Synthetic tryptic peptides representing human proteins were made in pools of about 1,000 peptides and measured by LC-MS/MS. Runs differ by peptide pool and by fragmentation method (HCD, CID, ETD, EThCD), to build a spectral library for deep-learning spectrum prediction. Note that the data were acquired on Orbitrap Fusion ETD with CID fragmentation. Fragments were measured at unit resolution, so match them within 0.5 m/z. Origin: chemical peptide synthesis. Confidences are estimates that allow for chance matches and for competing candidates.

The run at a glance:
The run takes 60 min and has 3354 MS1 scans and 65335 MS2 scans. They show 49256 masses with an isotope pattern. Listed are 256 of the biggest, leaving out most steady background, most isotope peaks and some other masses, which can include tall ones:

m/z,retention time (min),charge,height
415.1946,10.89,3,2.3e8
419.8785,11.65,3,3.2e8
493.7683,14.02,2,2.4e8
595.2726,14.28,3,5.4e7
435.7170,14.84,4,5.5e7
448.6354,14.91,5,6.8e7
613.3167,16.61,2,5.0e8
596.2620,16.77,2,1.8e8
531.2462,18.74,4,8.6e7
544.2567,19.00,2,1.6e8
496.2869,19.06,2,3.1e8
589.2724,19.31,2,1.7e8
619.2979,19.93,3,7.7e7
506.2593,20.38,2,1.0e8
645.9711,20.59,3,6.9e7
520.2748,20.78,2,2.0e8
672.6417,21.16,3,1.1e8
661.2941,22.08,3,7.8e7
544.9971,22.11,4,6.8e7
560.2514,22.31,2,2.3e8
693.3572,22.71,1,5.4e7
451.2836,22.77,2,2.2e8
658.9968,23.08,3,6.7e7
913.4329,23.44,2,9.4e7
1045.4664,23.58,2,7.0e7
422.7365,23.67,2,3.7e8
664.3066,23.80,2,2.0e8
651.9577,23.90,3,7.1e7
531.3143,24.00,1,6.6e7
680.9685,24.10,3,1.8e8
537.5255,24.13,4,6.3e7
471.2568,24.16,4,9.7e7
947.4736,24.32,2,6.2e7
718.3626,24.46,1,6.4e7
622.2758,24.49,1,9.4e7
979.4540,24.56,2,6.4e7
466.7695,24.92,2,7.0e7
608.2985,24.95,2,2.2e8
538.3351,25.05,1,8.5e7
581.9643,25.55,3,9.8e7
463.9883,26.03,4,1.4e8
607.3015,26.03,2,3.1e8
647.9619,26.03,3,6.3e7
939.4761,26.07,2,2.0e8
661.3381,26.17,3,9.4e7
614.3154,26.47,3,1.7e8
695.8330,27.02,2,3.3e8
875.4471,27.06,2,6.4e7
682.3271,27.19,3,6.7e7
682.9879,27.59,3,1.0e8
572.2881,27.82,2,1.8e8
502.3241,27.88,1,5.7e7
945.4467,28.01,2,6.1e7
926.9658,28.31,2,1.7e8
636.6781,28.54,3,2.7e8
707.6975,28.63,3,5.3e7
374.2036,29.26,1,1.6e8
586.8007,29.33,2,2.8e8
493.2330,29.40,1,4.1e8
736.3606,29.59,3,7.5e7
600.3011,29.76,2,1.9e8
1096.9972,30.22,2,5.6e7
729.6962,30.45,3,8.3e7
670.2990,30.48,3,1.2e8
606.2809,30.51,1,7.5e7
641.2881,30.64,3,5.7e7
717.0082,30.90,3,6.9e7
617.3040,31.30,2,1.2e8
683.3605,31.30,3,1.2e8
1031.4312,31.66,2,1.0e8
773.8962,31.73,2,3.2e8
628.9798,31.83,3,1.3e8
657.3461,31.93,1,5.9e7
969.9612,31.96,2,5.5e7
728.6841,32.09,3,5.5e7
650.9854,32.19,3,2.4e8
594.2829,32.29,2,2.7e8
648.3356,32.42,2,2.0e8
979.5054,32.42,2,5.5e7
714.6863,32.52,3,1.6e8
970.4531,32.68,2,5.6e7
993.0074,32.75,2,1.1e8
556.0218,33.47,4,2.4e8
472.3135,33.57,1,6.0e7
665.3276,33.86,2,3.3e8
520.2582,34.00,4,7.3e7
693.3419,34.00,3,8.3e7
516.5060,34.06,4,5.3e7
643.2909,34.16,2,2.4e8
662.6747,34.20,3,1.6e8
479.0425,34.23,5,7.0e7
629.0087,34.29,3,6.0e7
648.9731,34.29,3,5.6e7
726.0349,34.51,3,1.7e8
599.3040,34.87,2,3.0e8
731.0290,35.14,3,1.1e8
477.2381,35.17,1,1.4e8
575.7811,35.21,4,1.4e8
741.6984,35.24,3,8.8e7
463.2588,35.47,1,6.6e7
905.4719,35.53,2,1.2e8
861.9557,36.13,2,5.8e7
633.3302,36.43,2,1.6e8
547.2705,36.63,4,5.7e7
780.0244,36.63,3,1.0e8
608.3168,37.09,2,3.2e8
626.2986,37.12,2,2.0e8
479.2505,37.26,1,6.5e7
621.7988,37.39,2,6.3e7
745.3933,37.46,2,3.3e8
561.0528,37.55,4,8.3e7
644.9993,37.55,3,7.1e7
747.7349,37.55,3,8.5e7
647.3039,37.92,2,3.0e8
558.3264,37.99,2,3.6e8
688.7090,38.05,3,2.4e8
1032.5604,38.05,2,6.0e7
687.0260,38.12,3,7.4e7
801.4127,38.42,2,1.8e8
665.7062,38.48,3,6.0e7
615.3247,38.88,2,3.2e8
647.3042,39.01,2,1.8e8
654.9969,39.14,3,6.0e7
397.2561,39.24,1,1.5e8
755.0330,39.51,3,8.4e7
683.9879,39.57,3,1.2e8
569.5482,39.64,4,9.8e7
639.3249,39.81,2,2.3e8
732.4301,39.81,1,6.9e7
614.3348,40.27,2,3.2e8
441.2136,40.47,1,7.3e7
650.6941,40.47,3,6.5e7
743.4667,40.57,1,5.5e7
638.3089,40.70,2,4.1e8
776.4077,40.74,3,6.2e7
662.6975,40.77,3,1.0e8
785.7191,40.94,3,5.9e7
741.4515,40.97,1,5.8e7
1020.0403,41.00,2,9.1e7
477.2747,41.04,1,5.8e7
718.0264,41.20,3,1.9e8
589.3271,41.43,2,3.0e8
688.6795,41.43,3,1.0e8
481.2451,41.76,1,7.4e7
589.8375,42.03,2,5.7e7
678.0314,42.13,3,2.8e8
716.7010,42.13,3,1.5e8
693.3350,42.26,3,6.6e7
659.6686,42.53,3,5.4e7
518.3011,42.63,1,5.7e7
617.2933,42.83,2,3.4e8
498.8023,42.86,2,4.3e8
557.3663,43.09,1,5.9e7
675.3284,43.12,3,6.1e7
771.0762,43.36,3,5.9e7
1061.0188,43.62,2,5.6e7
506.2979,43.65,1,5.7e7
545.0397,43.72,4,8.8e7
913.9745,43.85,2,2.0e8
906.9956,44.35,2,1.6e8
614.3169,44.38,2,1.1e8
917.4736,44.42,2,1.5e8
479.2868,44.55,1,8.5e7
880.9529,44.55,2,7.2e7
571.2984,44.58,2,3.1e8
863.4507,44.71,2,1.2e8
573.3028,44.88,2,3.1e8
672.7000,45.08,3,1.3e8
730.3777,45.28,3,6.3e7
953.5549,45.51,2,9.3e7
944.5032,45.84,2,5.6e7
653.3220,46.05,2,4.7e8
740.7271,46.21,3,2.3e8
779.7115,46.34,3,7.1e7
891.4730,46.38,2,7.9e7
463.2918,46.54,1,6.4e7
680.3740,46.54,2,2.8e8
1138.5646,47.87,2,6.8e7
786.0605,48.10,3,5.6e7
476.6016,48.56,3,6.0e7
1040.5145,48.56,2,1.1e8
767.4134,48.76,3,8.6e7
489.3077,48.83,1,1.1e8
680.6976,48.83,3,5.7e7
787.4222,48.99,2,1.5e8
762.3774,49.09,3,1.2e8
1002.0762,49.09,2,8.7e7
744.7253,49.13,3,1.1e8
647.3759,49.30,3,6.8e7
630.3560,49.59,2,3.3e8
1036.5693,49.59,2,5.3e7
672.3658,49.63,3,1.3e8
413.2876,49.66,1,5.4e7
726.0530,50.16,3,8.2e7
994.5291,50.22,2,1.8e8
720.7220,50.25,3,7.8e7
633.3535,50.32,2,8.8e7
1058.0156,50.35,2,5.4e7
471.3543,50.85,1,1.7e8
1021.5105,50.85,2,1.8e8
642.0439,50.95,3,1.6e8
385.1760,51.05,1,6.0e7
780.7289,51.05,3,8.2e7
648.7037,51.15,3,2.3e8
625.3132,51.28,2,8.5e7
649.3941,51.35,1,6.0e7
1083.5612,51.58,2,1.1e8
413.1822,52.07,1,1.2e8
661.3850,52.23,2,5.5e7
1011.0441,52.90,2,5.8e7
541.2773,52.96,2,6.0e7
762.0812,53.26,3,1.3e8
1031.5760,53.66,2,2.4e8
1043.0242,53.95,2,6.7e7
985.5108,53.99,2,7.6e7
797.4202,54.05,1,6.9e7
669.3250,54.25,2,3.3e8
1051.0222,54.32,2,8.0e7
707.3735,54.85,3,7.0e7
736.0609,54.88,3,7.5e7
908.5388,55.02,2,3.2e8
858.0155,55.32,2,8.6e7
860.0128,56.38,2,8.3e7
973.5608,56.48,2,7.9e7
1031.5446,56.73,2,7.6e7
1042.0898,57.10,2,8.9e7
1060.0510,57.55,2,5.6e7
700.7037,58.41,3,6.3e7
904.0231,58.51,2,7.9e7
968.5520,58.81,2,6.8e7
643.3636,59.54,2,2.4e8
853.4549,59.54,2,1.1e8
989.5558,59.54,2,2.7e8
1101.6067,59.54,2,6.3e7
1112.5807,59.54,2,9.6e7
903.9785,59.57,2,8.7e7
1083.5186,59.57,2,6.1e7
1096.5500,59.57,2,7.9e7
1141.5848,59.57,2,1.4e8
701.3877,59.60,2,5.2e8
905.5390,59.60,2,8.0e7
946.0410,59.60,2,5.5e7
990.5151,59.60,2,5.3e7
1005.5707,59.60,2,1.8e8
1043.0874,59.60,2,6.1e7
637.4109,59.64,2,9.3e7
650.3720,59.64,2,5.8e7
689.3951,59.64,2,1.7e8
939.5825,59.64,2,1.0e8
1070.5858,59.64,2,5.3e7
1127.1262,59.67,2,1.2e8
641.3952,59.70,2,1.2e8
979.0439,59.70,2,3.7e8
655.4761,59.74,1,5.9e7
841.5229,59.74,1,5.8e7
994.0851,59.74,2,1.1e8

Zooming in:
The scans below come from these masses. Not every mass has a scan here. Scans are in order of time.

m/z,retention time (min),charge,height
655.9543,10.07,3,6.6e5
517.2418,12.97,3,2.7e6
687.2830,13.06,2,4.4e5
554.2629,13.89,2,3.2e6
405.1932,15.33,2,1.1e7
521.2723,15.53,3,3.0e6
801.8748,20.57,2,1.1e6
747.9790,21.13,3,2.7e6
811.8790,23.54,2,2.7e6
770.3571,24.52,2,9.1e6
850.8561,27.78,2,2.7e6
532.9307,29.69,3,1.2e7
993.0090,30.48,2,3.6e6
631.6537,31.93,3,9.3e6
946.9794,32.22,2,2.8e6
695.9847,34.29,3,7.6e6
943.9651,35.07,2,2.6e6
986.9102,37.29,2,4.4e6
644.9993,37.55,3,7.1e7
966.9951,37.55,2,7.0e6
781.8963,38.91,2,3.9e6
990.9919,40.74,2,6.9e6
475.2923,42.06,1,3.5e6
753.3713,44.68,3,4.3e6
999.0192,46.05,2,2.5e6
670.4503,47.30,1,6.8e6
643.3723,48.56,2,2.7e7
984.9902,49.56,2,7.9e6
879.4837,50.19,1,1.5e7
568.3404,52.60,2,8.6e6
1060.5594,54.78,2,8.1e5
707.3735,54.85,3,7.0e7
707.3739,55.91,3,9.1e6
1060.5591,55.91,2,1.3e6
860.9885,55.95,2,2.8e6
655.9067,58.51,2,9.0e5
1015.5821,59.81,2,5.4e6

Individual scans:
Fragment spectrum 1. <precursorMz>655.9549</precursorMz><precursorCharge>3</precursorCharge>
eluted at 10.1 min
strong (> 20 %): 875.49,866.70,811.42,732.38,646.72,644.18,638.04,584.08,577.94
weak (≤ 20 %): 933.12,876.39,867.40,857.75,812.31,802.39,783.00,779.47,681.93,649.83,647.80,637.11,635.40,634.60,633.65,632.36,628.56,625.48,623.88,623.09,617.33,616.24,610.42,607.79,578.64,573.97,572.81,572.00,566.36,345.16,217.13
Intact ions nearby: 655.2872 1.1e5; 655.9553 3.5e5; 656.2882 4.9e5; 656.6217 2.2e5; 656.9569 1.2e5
Annotated peaks:
y6	632.36
y7	779.47
y10^2	573.97
y11^2	617.33
y12^2	681.93
y13^2	732.38
y14^2	783.00
y15^2	811.42
y16^2	875.49
y16^3	584.08
y17^2	933.12
b2	217.13
b3	345.16
b8-18 or y15-18^2	802.39
Peptide call: TDQGTTESTEHM[Oxidation]GQNVSK (99%)

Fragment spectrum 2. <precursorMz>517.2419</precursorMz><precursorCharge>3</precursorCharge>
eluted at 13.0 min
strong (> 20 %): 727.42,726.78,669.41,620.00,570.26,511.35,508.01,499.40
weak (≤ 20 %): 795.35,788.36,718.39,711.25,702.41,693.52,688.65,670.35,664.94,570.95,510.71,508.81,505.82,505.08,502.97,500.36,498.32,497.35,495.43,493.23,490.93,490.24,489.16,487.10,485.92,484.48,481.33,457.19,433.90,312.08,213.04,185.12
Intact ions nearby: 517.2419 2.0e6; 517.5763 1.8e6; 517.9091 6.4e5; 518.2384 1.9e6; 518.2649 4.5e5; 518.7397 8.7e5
Annotated peaks:
y8^2	490.24
y9^2	570.26
y10^2	620.00
y11^2	669.41
y12^2	726.78
b2	213.04
b3	312.08
b12^2	702.41
a2	185.12
prec-18^3	511.35
Peptide call: PDVVC[Carbamidomethyl]QRTC[Carbamidomethyl]TGEK (99%)

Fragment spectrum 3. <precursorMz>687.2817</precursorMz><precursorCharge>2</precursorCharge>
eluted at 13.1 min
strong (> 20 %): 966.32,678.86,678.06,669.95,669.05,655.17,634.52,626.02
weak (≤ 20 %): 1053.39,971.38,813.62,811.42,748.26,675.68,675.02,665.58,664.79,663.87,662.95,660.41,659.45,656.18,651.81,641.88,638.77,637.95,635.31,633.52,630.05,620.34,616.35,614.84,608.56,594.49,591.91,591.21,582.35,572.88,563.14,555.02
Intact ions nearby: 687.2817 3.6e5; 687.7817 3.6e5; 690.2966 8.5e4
Annotated peaks:
y5	555.02
y6	626.02
y8	811.42
y9	971.38
b4	563.14
b5	620.34
b6	748.26
b8	966.32
b9	1053.39
prec-18^2	678.06
Peptide call: C[Carbamidomethyl]NQC[Carbamidomethyl]GKAFSQSS (99%)

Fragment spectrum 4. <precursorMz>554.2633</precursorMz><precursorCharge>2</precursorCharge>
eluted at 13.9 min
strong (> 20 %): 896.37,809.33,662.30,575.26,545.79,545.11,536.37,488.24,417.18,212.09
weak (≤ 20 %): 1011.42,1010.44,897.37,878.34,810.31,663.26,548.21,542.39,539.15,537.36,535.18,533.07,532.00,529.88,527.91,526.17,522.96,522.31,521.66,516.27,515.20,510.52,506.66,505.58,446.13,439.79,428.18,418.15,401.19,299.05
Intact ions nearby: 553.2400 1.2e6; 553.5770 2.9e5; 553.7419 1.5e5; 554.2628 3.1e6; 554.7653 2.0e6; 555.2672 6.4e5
Annotated peaks:
y4	417.18
y5	488.24
y6	575.26
y7	662.30
y8	809.33
y9	896.37
y10	1010.44
b2	212.09
b3	299.05
b4	446.13
b5	533.07
y9-18	878.34
y9-18^2	439.79
b4-18	428.18
b5-18	515.20
prec-18^2	545.11
y7 13C	663.26
y8 13C	810.31
y9 13C	897.37
y10 13C	1011.42
Peptide call: PNSFSSAGGQR (99%)

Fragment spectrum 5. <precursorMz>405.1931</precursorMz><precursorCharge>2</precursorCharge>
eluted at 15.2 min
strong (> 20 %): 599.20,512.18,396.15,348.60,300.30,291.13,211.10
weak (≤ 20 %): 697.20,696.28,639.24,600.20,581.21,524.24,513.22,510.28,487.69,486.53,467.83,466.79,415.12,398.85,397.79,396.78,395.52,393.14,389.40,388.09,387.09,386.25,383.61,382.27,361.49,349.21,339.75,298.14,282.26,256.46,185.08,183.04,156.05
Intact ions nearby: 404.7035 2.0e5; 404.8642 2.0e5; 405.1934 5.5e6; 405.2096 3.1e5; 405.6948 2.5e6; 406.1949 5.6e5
Annotated peaks:
y1	156.05
y4	415.12
y5	512.18
y6	599.20
y6^2	300.30
y7	696.28
y7^2	348.60
b2	211.10
b3	298.14
b5	510.28
y6-18	581.21
y6-18^2	291.13
a2	183.04
prec-18^2	396.15
y5 13C	513.22
y6 13C	600.20
y7 13C	697.20
Peptide call: LPSPDSGH (99%)

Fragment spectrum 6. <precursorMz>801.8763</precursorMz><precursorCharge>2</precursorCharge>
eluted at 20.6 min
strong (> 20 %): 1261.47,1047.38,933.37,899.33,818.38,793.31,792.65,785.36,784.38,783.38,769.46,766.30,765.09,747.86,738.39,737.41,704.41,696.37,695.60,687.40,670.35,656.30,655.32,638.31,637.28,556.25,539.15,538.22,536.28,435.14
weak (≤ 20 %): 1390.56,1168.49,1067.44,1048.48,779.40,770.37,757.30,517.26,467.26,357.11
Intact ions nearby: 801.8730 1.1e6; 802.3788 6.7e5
Annotated peaks:
y3	435.14
y4	536.28
y6	704.41
y7	818.38
y8	933.37
y8^2	467.26
y9	1047.38
y11	1261.47
y12	1390.56
y12^2	695.60
b5	556.25
b6	670.35
b8	899.33
b10	1067.44
b11	1168.49
b5-18	538.22
a7	757.30
prec-18^2	792.65
y9 13C	1048.48
Peptide call: IVEDVNDNPATC[Carbamidomethyl]QK (99%)

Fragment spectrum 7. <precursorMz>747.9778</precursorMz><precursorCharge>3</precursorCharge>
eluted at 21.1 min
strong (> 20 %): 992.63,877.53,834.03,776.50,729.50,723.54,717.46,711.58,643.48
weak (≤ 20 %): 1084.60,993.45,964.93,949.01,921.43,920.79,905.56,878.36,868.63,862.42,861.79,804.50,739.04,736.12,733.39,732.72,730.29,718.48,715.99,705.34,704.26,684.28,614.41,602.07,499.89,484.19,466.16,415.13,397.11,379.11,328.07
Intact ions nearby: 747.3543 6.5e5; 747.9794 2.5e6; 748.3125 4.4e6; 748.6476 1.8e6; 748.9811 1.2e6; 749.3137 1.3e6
Annotated peaks:
y14^2	834.03
y17^2	992.63
b15^2	862.42
Peptide call: EQ[Deamidated]MGEAMSDGWEIEEDKEK (55%); DFQEPSGTQPFSSNEQEMSP (5%)

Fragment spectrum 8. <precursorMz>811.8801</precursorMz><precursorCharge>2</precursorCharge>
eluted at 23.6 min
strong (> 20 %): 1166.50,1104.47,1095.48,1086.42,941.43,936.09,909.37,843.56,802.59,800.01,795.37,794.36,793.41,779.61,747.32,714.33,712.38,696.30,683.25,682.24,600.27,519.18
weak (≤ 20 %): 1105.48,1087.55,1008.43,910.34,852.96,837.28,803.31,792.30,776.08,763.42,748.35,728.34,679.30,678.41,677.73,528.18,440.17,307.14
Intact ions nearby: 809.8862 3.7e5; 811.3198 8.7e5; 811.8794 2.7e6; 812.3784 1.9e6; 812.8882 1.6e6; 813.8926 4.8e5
Annotated peaks:
y2	307.14
y4	519.18
y5	682.24
y7	909.37
y8	1008.43
y9	1095.48
y10	1166.50
y12^2	712.38
b5	528.18
b7	714.33
b9	941.43
b10	1104.47
y6-18	792.30
b4-17	440.17
b7-18	696.30
b10-18	1086.42
prec-18^2	802.59
y5 13C	683.25
y7 13C	910.34
b10-18 13C	1087.55
b10 13C	1105.48
Peptide call: AQQEASVVQYPDC[Carbamidomethyl]K (99%)

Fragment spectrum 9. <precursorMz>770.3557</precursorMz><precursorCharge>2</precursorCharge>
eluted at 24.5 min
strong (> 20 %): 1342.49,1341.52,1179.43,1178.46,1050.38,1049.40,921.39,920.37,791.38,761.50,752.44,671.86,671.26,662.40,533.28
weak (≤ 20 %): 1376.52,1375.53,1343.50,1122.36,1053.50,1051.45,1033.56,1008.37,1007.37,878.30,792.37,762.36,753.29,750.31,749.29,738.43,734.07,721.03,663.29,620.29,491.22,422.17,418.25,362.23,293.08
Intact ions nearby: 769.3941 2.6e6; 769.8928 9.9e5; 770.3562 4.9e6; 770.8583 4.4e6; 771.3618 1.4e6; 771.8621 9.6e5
Annotated peaks:
y4	418.25
y5	533.28
y6	662.40
y7	791.38
y8	920.37
y9	1049.40
y10	1178.46
y11	1341.52
y11^2	671.26
y12^2	721.03
b3	362.23
b4	491.22
b5	620.29
b6	749.29
b7	878.30
b8	1007.37
b9	1122.36
b12-18	1375.53
b12-17	1376.52
prec-18^2	761.50
y6 13C	663.29
b6 13C	750.31
y7 13C	792.37
y8 13C	921.39
b8 13C	1008.37
y9 13C	1050.38
y11 13C	1342.49
Peptide call: VVYEEEEEDGTLK (99%)

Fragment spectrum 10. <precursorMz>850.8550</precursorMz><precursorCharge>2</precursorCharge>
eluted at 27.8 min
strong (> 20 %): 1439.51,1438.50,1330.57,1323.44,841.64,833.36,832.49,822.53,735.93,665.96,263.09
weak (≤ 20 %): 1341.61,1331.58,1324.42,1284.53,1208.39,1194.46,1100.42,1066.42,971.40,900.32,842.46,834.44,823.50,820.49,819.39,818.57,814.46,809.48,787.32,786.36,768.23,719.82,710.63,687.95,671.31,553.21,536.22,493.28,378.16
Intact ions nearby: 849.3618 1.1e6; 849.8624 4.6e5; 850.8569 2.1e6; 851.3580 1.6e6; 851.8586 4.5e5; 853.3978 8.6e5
Annotated peaks: no assignments
Peptide call: unknown

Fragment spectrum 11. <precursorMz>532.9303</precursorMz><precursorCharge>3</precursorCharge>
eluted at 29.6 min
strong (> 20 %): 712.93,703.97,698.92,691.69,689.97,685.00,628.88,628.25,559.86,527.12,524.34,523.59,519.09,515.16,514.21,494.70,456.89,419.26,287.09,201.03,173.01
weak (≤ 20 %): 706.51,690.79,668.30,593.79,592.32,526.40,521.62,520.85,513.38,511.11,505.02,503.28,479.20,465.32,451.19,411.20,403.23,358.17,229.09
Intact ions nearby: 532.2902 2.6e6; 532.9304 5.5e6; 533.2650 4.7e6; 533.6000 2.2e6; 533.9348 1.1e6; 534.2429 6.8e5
Annotated peaks:
y2	173.01
y4	411.20
y6	668.30
y7^2	403.23
y9^2	503.28
y10^2	559.86
y11^2	628.25
y12^2	685.00
b2	229.09
b4	479.20
b5	592.32
b8^2	465.32
b10^2	593.79
b12^2	712.93
b12-18^2	703.97
a2	201.03
prec-18^3	527.12
Peptide call: DILHLAEHQETHPG (99%)

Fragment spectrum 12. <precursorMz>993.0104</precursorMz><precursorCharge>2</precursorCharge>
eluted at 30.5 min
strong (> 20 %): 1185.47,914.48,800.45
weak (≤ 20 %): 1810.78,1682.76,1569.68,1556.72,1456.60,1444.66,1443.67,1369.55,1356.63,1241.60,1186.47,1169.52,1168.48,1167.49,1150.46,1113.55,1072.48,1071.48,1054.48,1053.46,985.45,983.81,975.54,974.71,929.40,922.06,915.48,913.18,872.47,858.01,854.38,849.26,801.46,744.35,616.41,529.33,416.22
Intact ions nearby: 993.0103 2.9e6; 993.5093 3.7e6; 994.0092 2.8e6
Annotated peaks:
y3	416.22
y4	529.33
y5	616.41
y7	800.45
y8	914.48
y9	985.45
y10	1113.55
y11	1241.60
y12	1356.63
y13	1443.67
y14	1556.72
y16^2	858.01
y17^2	922.06
b8	744.35
b9	872.47
b11	1071.48
b12	1185.47
b14	1369.55
b15	1456.60
b16	1569.68
b17	1682.76
b18	1810.78
b9-18	854.38
b11-18	1053.46
b12-18	1167.49
y7 13C	801.46
y8 13C	915.48
b11 13C	1072.48
b12 13C	1186.47
y13 13C	1444.66
Peptide call: AAQGTLSDQQANPSSLLQR (99%)

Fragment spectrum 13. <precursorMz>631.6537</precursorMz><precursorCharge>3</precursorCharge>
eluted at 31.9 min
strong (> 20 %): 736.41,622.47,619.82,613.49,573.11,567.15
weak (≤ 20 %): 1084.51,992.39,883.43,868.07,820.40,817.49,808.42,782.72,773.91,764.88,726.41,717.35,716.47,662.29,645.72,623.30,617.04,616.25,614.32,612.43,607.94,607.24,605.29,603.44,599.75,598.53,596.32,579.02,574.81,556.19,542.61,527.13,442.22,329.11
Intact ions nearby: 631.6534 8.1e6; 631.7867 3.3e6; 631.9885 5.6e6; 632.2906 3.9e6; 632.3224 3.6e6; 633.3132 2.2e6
Annotated peaks:
y3	329.11
y4	442.22
y5	605.29
y6	662.29
y8	820.40
y10	992.39
y11^2	574.81
y14^2	716.47
y16^2	817.49
y17^2	868.07
y17^3	579.02
b13^2	616.25
b15^2	726.41
b16^2	782.72
y12-18^2	622.47
y15-18^2	764.88
y16-18^2	808.42
y17-18^3	573.11
b9-18	883.43
b13-18^2	607.24
y15^2 or b16-18^2	773.91
Peptide call: ASTSDGILRGN[Deamidated]GTGYLPGR (95%)

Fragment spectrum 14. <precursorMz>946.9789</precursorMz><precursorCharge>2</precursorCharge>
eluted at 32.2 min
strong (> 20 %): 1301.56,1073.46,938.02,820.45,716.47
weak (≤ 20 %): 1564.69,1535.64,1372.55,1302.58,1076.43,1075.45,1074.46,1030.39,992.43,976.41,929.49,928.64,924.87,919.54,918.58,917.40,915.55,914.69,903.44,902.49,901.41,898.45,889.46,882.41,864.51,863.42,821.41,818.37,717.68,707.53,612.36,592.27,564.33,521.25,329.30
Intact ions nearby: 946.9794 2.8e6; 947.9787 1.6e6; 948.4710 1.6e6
Same neutral mass as scan 13, in a different charge state and at about the same time. Recurring here: that scan's y8, y10 and y14^2.
Annotated peaks:
y8	820.45
y10	992.43
y14^2	716.47
b9	901.41
b11	1073.46
b16	1564.69
y9-18	917.40
y14-18^2	707.53
prec-18^2	938.02
y8 13C	821.41
b11 13C	1074.46
Peptide call: ASTSDGILRGN[Deamidated]GTGYLPGR (60%)

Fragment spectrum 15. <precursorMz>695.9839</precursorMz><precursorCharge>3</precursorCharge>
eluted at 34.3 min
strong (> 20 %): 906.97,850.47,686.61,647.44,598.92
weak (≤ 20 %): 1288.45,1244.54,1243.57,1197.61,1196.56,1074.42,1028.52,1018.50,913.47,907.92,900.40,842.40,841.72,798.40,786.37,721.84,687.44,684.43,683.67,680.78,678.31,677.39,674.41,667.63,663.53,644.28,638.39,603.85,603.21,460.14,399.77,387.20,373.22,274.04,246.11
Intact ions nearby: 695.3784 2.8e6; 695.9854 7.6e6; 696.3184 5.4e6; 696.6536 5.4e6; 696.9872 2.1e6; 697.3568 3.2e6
Annotated peaks:
y8	798.40
y8^2	399.77
y9	913.47
y13^2	686.61
y15^2	786.37
y16^2	850.47
y17^2	906.97
b2	274.04
b3	387.20
b9	1074.42
b11	1288.45
b18^3	647.44
y13-18^2	677.39
y2 or a2	246.11
y14^2 or b13^2	721.84
y16-18^2 or y16-17^2	841.72
Peptide call: C[Carbamidomethyl]LLQEAEDDVDPGHSSSVK (99%)

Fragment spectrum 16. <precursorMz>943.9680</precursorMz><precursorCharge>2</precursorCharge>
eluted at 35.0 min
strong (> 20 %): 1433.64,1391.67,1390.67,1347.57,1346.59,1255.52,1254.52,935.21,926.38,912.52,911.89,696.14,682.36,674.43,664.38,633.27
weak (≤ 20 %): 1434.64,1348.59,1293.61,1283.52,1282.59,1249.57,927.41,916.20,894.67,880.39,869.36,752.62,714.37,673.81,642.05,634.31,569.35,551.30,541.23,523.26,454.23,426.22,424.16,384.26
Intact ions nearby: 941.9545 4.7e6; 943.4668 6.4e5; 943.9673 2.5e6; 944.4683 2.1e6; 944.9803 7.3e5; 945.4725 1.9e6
Annotated peaks:
y5	633.27
y11	1249.57
y12	1346.59
y12^2	673.81
y13	1433.64
y16^2	894.67
b4	454.23
b5	541.23
b12	1254.52
b5-18	523.26
a4	426.22
prec-18^2	935.21
y5 13C	634.31
b12 13C	1255.52
y12 13C	1347.57
y13 13C	1434.64
Peptide call: VPAWSPPTTTTDPM[Oxidation]LEK (90%)

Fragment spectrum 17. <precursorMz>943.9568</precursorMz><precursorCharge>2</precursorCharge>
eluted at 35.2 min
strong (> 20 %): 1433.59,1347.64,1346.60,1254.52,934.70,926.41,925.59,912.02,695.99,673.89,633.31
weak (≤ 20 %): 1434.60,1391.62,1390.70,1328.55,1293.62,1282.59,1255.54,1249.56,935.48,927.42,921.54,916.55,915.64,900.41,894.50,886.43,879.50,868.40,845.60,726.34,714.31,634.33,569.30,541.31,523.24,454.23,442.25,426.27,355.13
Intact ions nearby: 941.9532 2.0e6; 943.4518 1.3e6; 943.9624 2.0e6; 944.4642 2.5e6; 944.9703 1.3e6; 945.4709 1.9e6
The same precursor as scan 16 and at about the same time. Recurring here: that scan's b5, b12, y5, y11, y12, y12^2, y13 and y16^2.
Annotated peaks:
y5	633.31
y11	1249.56
y12	1346.60
y12^2	673.89
y13	1433.59
y16^2	894.50
b4	454.23
b5	541.31
b12	1254.52
y12-18	1328.55
b5-18	523.24
a4	426.27
prec-18^2	934.70
y5 13C	634.33
b12 13C	1255.54
y12 13C	1347.64
y13 13C	1434.60
Peptide call: VPAWSPPTTTTDPM[Oxidation]LEK (90%)

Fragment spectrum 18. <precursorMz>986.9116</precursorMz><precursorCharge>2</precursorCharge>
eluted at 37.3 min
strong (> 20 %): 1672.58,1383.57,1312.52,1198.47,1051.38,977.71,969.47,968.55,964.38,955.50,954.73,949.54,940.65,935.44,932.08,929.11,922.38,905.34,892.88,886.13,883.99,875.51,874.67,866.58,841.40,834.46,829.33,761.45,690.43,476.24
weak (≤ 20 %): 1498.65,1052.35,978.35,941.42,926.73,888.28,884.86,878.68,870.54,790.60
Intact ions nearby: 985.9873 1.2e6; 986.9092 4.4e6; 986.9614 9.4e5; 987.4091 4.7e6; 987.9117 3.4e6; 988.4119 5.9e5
Annotated peaks:
y8	964.38
y9	1051.38
y10	1198.47
y11	1312.52
y12	1383.57
y13	1498.65
y15	1672.58
b8	922.38
b15^2	892.88
b16^2	949.54
b8-17	905.34
prec-18^2	977.71
y9 13C	1052.35
Peptide call: WNSSDANFSC[Carbamidomethyl]YHESVLG (99%)

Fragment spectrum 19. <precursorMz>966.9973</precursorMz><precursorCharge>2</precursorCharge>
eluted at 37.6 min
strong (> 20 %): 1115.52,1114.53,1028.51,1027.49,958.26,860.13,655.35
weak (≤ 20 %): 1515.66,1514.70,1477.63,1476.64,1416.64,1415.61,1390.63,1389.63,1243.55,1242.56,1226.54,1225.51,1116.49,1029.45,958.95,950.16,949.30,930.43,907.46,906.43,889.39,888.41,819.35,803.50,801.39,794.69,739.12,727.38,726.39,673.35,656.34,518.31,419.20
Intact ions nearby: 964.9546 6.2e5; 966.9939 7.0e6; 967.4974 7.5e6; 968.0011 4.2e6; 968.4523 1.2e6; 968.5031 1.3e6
Annotated peaks:
y4	419.20
y5	518.31
y6	655.35
y7	726.39
y9	930.43
y10	1027.49
y11	1114.53
y12	1242.56
y13	1389.63
y14	1476.64
y14^2	739.12
y15^2	803.50
y16^2	860.13
b7	819.35
b8	906.43
b13	1415.61
b14	1514.70
y12-17	1225.51
b6-18	673.35
b7-18	801.39
b8-18	888.41
prec-18^2	958.26
prec-17^2	958.95
y6 13C	656.34
y7 13C	727.38
b8 13C	907.46
y10 13C	1028.51
y11 13C	1115.52
y12-17 13C	1226.54
y12 13C	1243.55
y13 13C	1390.63
b13 13C	1416.64
y14 13C	1477.63
b14 13C	1515.66
Peptide call: LTLESFQSPGFAHVSGQK (99%)

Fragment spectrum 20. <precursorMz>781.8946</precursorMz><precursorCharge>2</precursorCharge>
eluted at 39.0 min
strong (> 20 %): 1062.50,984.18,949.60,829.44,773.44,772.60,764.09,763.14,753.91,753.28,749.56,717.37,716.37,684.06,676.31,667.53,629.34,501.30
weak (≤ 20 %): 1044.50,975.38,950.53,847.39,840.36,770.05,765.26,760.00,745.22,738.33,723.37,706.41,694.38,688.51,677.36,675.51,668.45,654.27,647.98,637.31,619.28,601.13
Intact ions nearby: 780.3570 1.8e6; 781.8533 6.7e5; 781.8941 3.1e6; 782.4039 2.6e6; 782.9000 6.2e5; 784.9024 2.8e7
Annotated peaks:
y5	501.30
y7	629.34
y8	716.37
y9	829.44
b8	847.39
b11	1062.50
b11-18	1044.50
a7	706.41
prec-18^2	772.60
y8 13C	717.37
Peptide call: MSLSSDILSGAPTAGR (90%)

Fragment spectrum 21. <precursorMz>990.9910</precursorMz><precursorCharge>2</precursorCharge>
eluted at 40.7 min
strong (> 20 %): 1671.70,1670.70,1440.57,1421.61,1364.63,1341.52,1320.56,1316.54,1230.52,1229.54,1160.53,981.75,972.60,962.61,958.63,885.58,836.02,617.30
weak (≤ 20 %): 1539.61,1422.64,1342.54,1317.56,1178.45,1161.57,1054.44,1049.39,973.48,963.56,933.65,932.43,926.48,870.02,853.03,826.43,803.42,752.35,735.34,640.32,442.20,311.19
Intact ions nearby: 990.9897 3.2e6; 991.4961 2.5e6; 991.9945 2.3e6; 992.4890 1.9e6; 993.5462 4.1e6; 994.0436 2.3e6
Against scan 9, this peptide measures about 441.27 Da heavier. The peaks in common include scan 9's y9, y10 and y11. Shifted by that mass: that scan's b3 to 803.42 (b7 here), b4 to 932.43 (b8 here).
Annotated peaks:
y9	1049.39
y10	1178.45
y11	1341.52
y12	1440.57
y13	1539.61
b4	442.20
b6	640.32
b7	803.42
b8	932.43
prec-18^2	981.75
y11 13C	1342.54
Peptide call: TLQVVVYEEEEEDGTLK (90%)

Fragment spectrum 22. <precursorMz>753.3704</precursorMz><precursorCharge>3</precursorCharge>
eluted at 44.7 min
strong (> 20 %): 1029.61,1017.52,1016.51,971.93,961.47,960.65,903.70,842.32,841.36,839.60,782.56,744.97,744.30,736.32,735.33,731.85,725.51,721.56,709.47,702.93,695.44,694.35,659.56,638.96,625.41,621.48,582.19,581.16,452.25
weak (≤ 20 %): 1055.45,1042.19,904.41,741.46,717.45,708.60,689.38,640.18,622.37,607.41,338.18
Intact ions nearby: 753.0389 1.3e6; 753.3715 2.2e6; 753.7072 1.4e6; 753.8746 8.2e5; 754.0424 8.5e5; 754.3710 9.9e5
Annotated peaks:
y2	338.18
y3	452.25
y4	581.16
y5	694.35
y6	841.36
y8	1055.45
y11^2	744.30
b12^2	709.47
b14^2	839.60
b15^2	904.41
y6 13C	842.32
Peptide call: LDTAQQNLYRDVM[Oxidation]LENYR (99%)

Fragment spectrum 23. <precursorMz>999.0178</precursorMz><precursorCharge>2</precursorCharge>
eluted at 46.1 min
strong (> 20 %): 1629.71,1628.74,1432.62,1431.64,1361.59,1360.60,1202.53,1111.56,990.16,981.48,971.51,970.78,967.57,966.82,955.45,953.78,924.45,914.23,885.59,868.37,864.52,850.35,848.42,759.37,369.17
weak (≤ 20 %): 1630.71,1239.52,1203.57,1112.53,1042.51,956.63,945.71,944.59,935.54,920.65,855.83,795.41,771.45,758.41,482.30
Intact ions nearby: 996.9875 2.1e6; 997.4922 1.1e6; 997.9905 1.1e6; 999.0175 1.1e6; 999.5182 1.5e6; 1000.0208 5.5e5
Annotated peaks:
y3	369.17
y4	482.30
y6	758.41
y9	1042.51
y10	1202.53
y12	1360.60
y13	1431.64
y16^2	885.59
y17^2	914.23
b9	795.41
b10	955.45
b13	1239.52
b16	1628.74
prec-18^2	990.16
y10 13C	1203.57
y13 13C	1432.62
b16 13C	1629.71
Peptide call: VAGPQIASAC[Carbamidomethyl]GNLFELPPR (99%)

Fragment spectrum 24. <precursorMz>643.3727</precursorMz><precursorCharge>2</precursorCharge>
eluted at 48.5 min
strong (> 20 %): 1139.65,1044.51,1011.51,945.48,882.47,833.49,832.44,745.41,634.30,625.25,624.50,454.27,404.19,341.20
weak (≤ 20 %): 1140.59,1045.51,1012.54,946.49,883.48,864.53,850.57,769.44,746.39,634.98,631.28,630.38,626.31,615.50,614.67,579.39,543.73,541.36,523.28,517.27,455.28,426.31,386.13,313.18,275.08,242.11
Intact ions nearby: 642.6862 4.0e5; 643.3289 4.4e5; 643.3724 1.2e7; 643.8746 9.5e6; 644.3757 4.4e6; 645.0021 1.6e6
Annotated peaks:
y3	275.08
y4	404.19
y5	517.27
y6	630.38
y7	745.41
y8	832.44
y9	945.48
y10	1044.51
b2	242.11
b3	341.20
b4	454.27
b5	541.36
b7	769.44
b8	882.47
b9	1011.51
b11	1139.65
y4-18	386.13
b5-18	523.28
b8-18	864.53
a3	313.18
a4	426.31
prec-18^2	634.30
b4 13C	455.28
y7 13C	746.39
y8 13C	833.49
b8 13C	883.48
y9 13C	946.49
b9 13C	1012.54
y10 13C	1045.51
b11 13C	1140.59
Peptide call: IQVLSDLLEGAK (99%)

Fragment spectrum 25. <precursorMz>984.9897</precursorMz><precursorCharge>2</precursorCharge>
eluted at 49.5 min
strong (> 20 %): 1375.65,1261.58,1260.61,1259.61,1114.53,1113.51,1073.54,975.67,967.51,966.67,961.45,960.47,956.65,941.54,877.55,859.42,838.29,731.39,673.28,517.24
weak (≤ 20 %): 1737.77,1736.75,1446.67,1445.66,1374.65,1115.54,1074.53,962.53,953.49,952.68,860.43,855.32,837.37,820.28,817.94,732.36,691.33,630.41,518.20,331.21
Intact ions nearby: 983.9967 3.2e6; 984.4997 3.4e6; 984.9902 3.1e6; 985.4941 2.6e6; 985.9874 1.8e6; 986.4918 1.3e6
Annotated peaks:
y3	331.21
y5	517.24
y7	731.39
y8	859.42
y9	960.47
y10	1073.54
y12	1259.61
y13	1445.66
y6 or y12^2	630.41
prec-18^2	975.67
y5 13C	518.20
y7 13C	732.36
y13 13C	1446.67
Peptide call: YATSTWGELTQTLGEVGR (99%)

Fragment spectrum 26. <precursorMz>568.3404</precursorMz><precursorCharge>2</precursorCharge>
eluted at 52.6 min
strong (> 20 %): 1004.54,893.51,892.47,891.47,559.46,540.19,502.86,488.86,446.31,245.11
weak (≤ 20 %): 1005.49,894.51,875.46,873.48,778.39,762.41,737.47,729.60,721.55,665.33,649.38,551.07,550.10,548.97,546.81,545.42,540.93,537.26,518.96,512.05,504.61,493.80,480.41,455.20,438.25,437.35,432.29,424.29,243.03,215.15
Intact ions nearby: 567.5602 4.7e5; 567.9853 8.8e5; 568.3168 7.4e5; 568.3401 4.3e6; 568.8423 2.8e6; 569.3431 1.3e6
Annotated peaks:
y2	245.11
y6	737.47
y8	893.51
y9^2	512.05
b2	243.03
b6	665.33
b7	778.39
b8	891.47
b8^2	446.31
b9	1004.54
y8-18	875.46
y8-18^2	438.25
b8-18	873.48
a2	215.15
b9^2 or y9-18^2	502.86
prec-18^2	559.46
b8 13C	892.47
y8 13C	894.51
b9 13C	1005.49
Peptide call: LEGVEHLLLL (99%)

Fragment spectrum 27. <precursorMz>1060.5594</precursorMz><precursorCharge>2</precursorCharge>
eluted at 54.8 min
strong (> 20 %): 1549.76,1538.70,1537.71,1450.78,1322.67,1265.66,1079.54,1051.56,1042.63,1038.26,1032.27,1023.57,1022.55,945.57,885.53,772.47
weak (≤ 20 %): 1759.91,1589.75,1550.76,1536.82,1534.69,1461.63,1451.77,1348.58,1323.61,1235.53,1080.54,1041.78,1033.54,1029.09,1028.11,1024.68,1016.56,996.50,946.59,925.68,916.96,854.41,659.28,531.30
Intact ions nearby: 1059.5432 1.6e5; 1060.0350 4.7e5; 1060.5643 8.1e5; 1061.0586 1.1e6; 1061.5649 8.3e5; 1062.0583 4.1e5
Annotated peaks:
y4	531.30
y5	659.28
y6	772.47
y7	885.53
y8	1022.55
y9	1079.54
y10	1265.66
y11	1322.67
y12	1450.78
y13	1549.76
y16^2	916.96
y17^2	945.57
b12	1235.53
b13	1348.58
b14	1461.63
b15	1589.75
b17	1759.91
prec-18^2	1051.56
y9 13C	1080.54
y11 13C	1323.61
y12 13C	1451.77
y13 13C	1550.76
Peptide call: TEGPSVVQGWGHLLQAVWR (99%)

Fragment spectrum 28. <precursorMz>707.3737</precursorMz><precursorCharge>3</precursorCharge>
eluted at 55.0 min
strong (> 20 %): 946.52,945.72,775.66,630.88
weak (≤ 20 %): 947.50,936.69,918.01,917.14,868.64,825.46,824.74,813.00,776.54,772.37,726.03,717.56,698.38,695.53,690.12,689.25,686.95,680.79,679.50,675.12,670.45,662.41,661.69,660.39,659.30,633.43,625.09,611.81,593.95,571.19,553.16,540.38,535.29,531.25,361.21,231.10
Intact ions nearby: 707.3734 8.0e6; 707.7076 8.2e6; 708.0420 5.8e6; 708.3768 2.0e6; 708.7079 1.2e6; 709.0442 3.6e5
The same neutral mass as scan 27, at another charge and at about the same time. The peaks in common include that scan's y4, y5, y6, y16^2 and y17^2.
Annotated peaks:
y2	361.21
y4	531.25
y5	659.30
y6	772.37
y9^2	540.38
y12^2	726.03
y13^2	775.66
y16^2	917.14
y16^3	611.81
y17^2	945.72
y17^3	630.88
b2	231.10
b6	571.19
b13^2	675.12
b6-18	553.16
y5 13C	660.39
Peptide call: TEGPSVVQGWGHLLQAVWR (99%)

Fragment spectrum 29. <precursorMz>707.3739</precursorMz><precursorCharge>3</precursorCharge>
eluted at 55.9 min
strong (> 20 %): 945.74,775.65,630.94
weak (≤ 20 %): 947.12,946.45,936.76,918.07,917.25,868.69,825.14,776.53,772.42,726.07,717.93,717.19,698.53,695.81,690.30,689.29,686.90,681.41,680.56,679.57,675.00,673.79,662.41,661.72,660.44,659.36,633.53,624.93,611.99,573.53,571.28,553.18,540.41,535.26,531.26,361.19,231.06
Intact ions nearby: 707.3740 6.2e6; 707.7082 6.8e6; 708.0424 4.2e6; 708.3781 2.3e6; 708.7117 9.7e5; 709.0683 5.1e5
The same precursor as scan 28. Recurring here: scan 28's y6, y9^2, y12^2, y13^2, y16^2, y16^3, y17^2 and y17^3.
Annotated peaks:
y2	361.19
y4	531.26
y5	659.36
y6	772.42
y9^2	540.41
y12^2	726.07
y13^2	775.65
y14^2	825.14
y16^2	917.25
y16^3	611.99
y17^2	945.74
y17^3	630.94
b2	231.06
b6	571.28
b6-18	553.18
y5 13C	660.44
Peptide call: TEGPSVVQGWGHLLQAVWR (99%)

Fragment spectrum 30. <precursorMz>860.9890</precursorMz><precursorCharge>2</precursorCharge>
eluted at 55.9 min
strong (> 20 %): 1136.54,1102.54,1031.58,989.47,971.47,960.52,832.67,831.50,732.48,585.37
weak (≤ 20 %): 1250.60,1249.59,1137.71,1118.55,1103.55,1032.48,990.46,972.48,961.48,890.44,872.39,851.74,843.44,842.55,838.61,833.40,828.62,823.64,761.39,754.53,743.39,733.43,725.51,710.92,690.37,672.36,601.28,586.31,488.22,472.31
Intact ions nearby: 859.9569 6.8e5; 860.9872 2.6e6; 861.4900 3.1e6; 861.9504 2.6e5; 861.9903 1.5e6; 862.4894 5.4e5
Annotated peaks:
y4	488.22
y5	585.37
y6	732.48
y7	831.50
y8	960.52
y9	1031.58
y10	1102.54
y11	1249.59
y13^2	725.51
b5	472.31
b7	690.37
b8	761.39
b9	890.44
b10	989.47
b11	1136.54
b6-18	601.28
b7-18	672.36
b8-18	743.39
b9-18	872.39
b10-18	971.47
b11-18	1118.55
prec-18^2	851.74
y5 13C	586.31
y6 13C	733.43
y8 13C	961.48
b10 13C	990.46
y9 13C	1032.48
y10 13C	1103.55
b11 13C	1137.71
y11 13C	1250.60
Peptide call: ALSSLFAAEVFPTVIR (99%)

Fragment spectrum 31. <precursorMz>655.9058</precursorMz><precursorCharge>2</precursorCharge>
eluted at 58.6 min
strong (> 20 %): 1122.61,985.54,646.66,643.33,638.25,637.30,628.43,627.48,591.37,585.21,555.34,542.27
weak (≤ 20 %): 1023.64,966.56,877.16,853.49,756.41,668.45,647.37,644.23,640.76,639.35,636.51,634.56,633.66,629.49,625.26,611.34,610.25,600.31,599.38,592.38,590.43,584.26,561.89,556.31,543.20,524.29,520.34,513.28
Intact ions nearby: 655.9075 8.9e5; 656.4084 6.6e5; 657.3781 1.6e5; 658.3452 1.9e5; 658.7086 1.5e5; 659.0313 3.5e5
Annotated peaks:
y7	643.33
y8	756.41
y11	985.54
b6	555.34
b7	668.45
b9	853.49
b10	966.56
b11	1023.64
b12	1122.61
prec-18^2	646.66
y7 13C	644.23
Peptide call: VLITGALGQLGVGL (99%)

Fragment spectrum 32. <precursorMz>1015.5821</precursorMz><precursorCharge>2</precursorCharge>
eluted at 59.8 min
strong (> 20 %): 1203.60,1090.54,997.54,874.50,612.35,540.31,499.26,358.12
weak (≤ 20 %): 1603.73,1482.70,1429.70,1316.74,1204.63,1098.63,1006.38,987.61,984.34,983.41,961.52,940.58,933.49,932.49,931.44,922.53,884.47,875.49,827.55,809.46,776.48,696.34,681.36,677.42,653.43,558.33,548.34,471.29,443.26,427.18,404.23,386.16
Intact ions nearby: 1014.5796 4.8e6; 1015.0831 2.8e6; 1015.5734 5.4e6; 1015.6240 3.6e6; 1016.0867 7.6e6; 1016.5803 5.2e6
Annotated peaks:
y4	548.34
y5	677.42
y6	776.48
y8	961.52
y9	1090.54
y10	1203.60
y11	1316.74
y14	1603.73
b4	427.18
b8	827.55
b9	940.58
b14	1482.70
b7-18	696.34
b8-18	809.46
b9-18	922.53
prec-18^2	1006.38
y10 13C	1204.63
Peptide call: LSLLGTEIIENAVEFILR (90%)

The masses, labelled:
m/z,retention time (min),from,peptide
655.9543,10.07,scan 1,TDQGTTESTEHM[Oxidation]GQNVSK
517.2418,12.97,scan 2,PDVVC[Carbamidomethyl]QRTC[Carbamidomethyl]TGEK
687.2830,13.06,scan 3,C[Carbamidomethyl]NQC[Carbamidomethyl]GKAFSQSS
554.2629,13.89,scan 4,PNSFSSAGGQR
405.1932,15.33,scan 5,LPSPDSGH
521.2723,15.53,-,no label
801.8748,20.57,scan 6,IVEDVNDNPATC[Carbamidomethyl]QK
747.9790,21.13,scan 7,EQ[Deamidated]MGEAMSDGWEIEEDKEK (uncertain)
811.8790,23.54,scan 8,AQQEASVVQYPDC[Carbamidomethyl]K
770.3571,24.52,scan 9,VVYEEEEEDGTLK
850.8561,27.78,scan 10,no label
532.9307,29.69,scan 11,DILHLAEHQETHPG
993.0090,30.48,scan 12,AAQGTLSDQQANPSSLLQR
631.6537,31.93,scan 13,ASTSDGILRGN[Deamidated]GTGYLPGR
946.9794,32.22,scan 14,ASTSDGILRGN[Deamidated]GTGYLPGR (uncertain)
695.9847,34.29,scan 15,C[Carbamidomethyl]LLQEAEDDVDPGHSSSVK
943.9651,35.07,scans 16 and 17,VPAWSPPTTTTDPM[Oxidation]LEK
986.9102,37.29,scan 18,WNSSDANFSC[Carbamidomethyl]YHESVLG
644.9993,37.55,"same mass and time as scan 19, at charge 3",LTLESFQSPGFAHVSGQK
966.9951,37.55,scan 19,LTLESFQSPGFAHVSGQK
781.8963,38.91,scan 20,MSLSSDILSGAPTAGR
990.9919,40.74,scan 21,TLQVVVYEEEEEDGTLK
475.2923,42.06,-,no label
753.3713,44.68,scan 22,LDTAQQNLYRDVM[Oxidation]LENYR
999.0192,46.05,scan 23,VAGPQIASAC[Carbamidomethyl]GNLFELPPR
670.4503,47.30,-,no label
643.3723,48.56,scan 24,IQVLSDLLEGAK
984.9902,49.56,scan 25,YATSTWGELTQTLGEVGR
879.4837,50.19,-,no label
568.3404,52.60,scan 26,LEGVEHLLLL
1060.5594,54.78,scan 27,TEGPSVVQGWGHLLQAVWR
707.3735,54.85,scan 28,TEGPSVVQGWGHLLQAVWR
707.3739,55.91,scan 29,TEGPSVVQGWGHLLQAVWR
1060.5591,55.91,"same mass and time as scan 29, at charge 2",TEGPSVVQGWGHLLQAVWR
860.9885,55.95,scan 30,ALSSLFAAEVFPTVIR
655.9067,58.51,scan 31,VLITGALGQLGVGL
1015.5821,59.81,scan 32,LSLLGTEIIENAVEFILR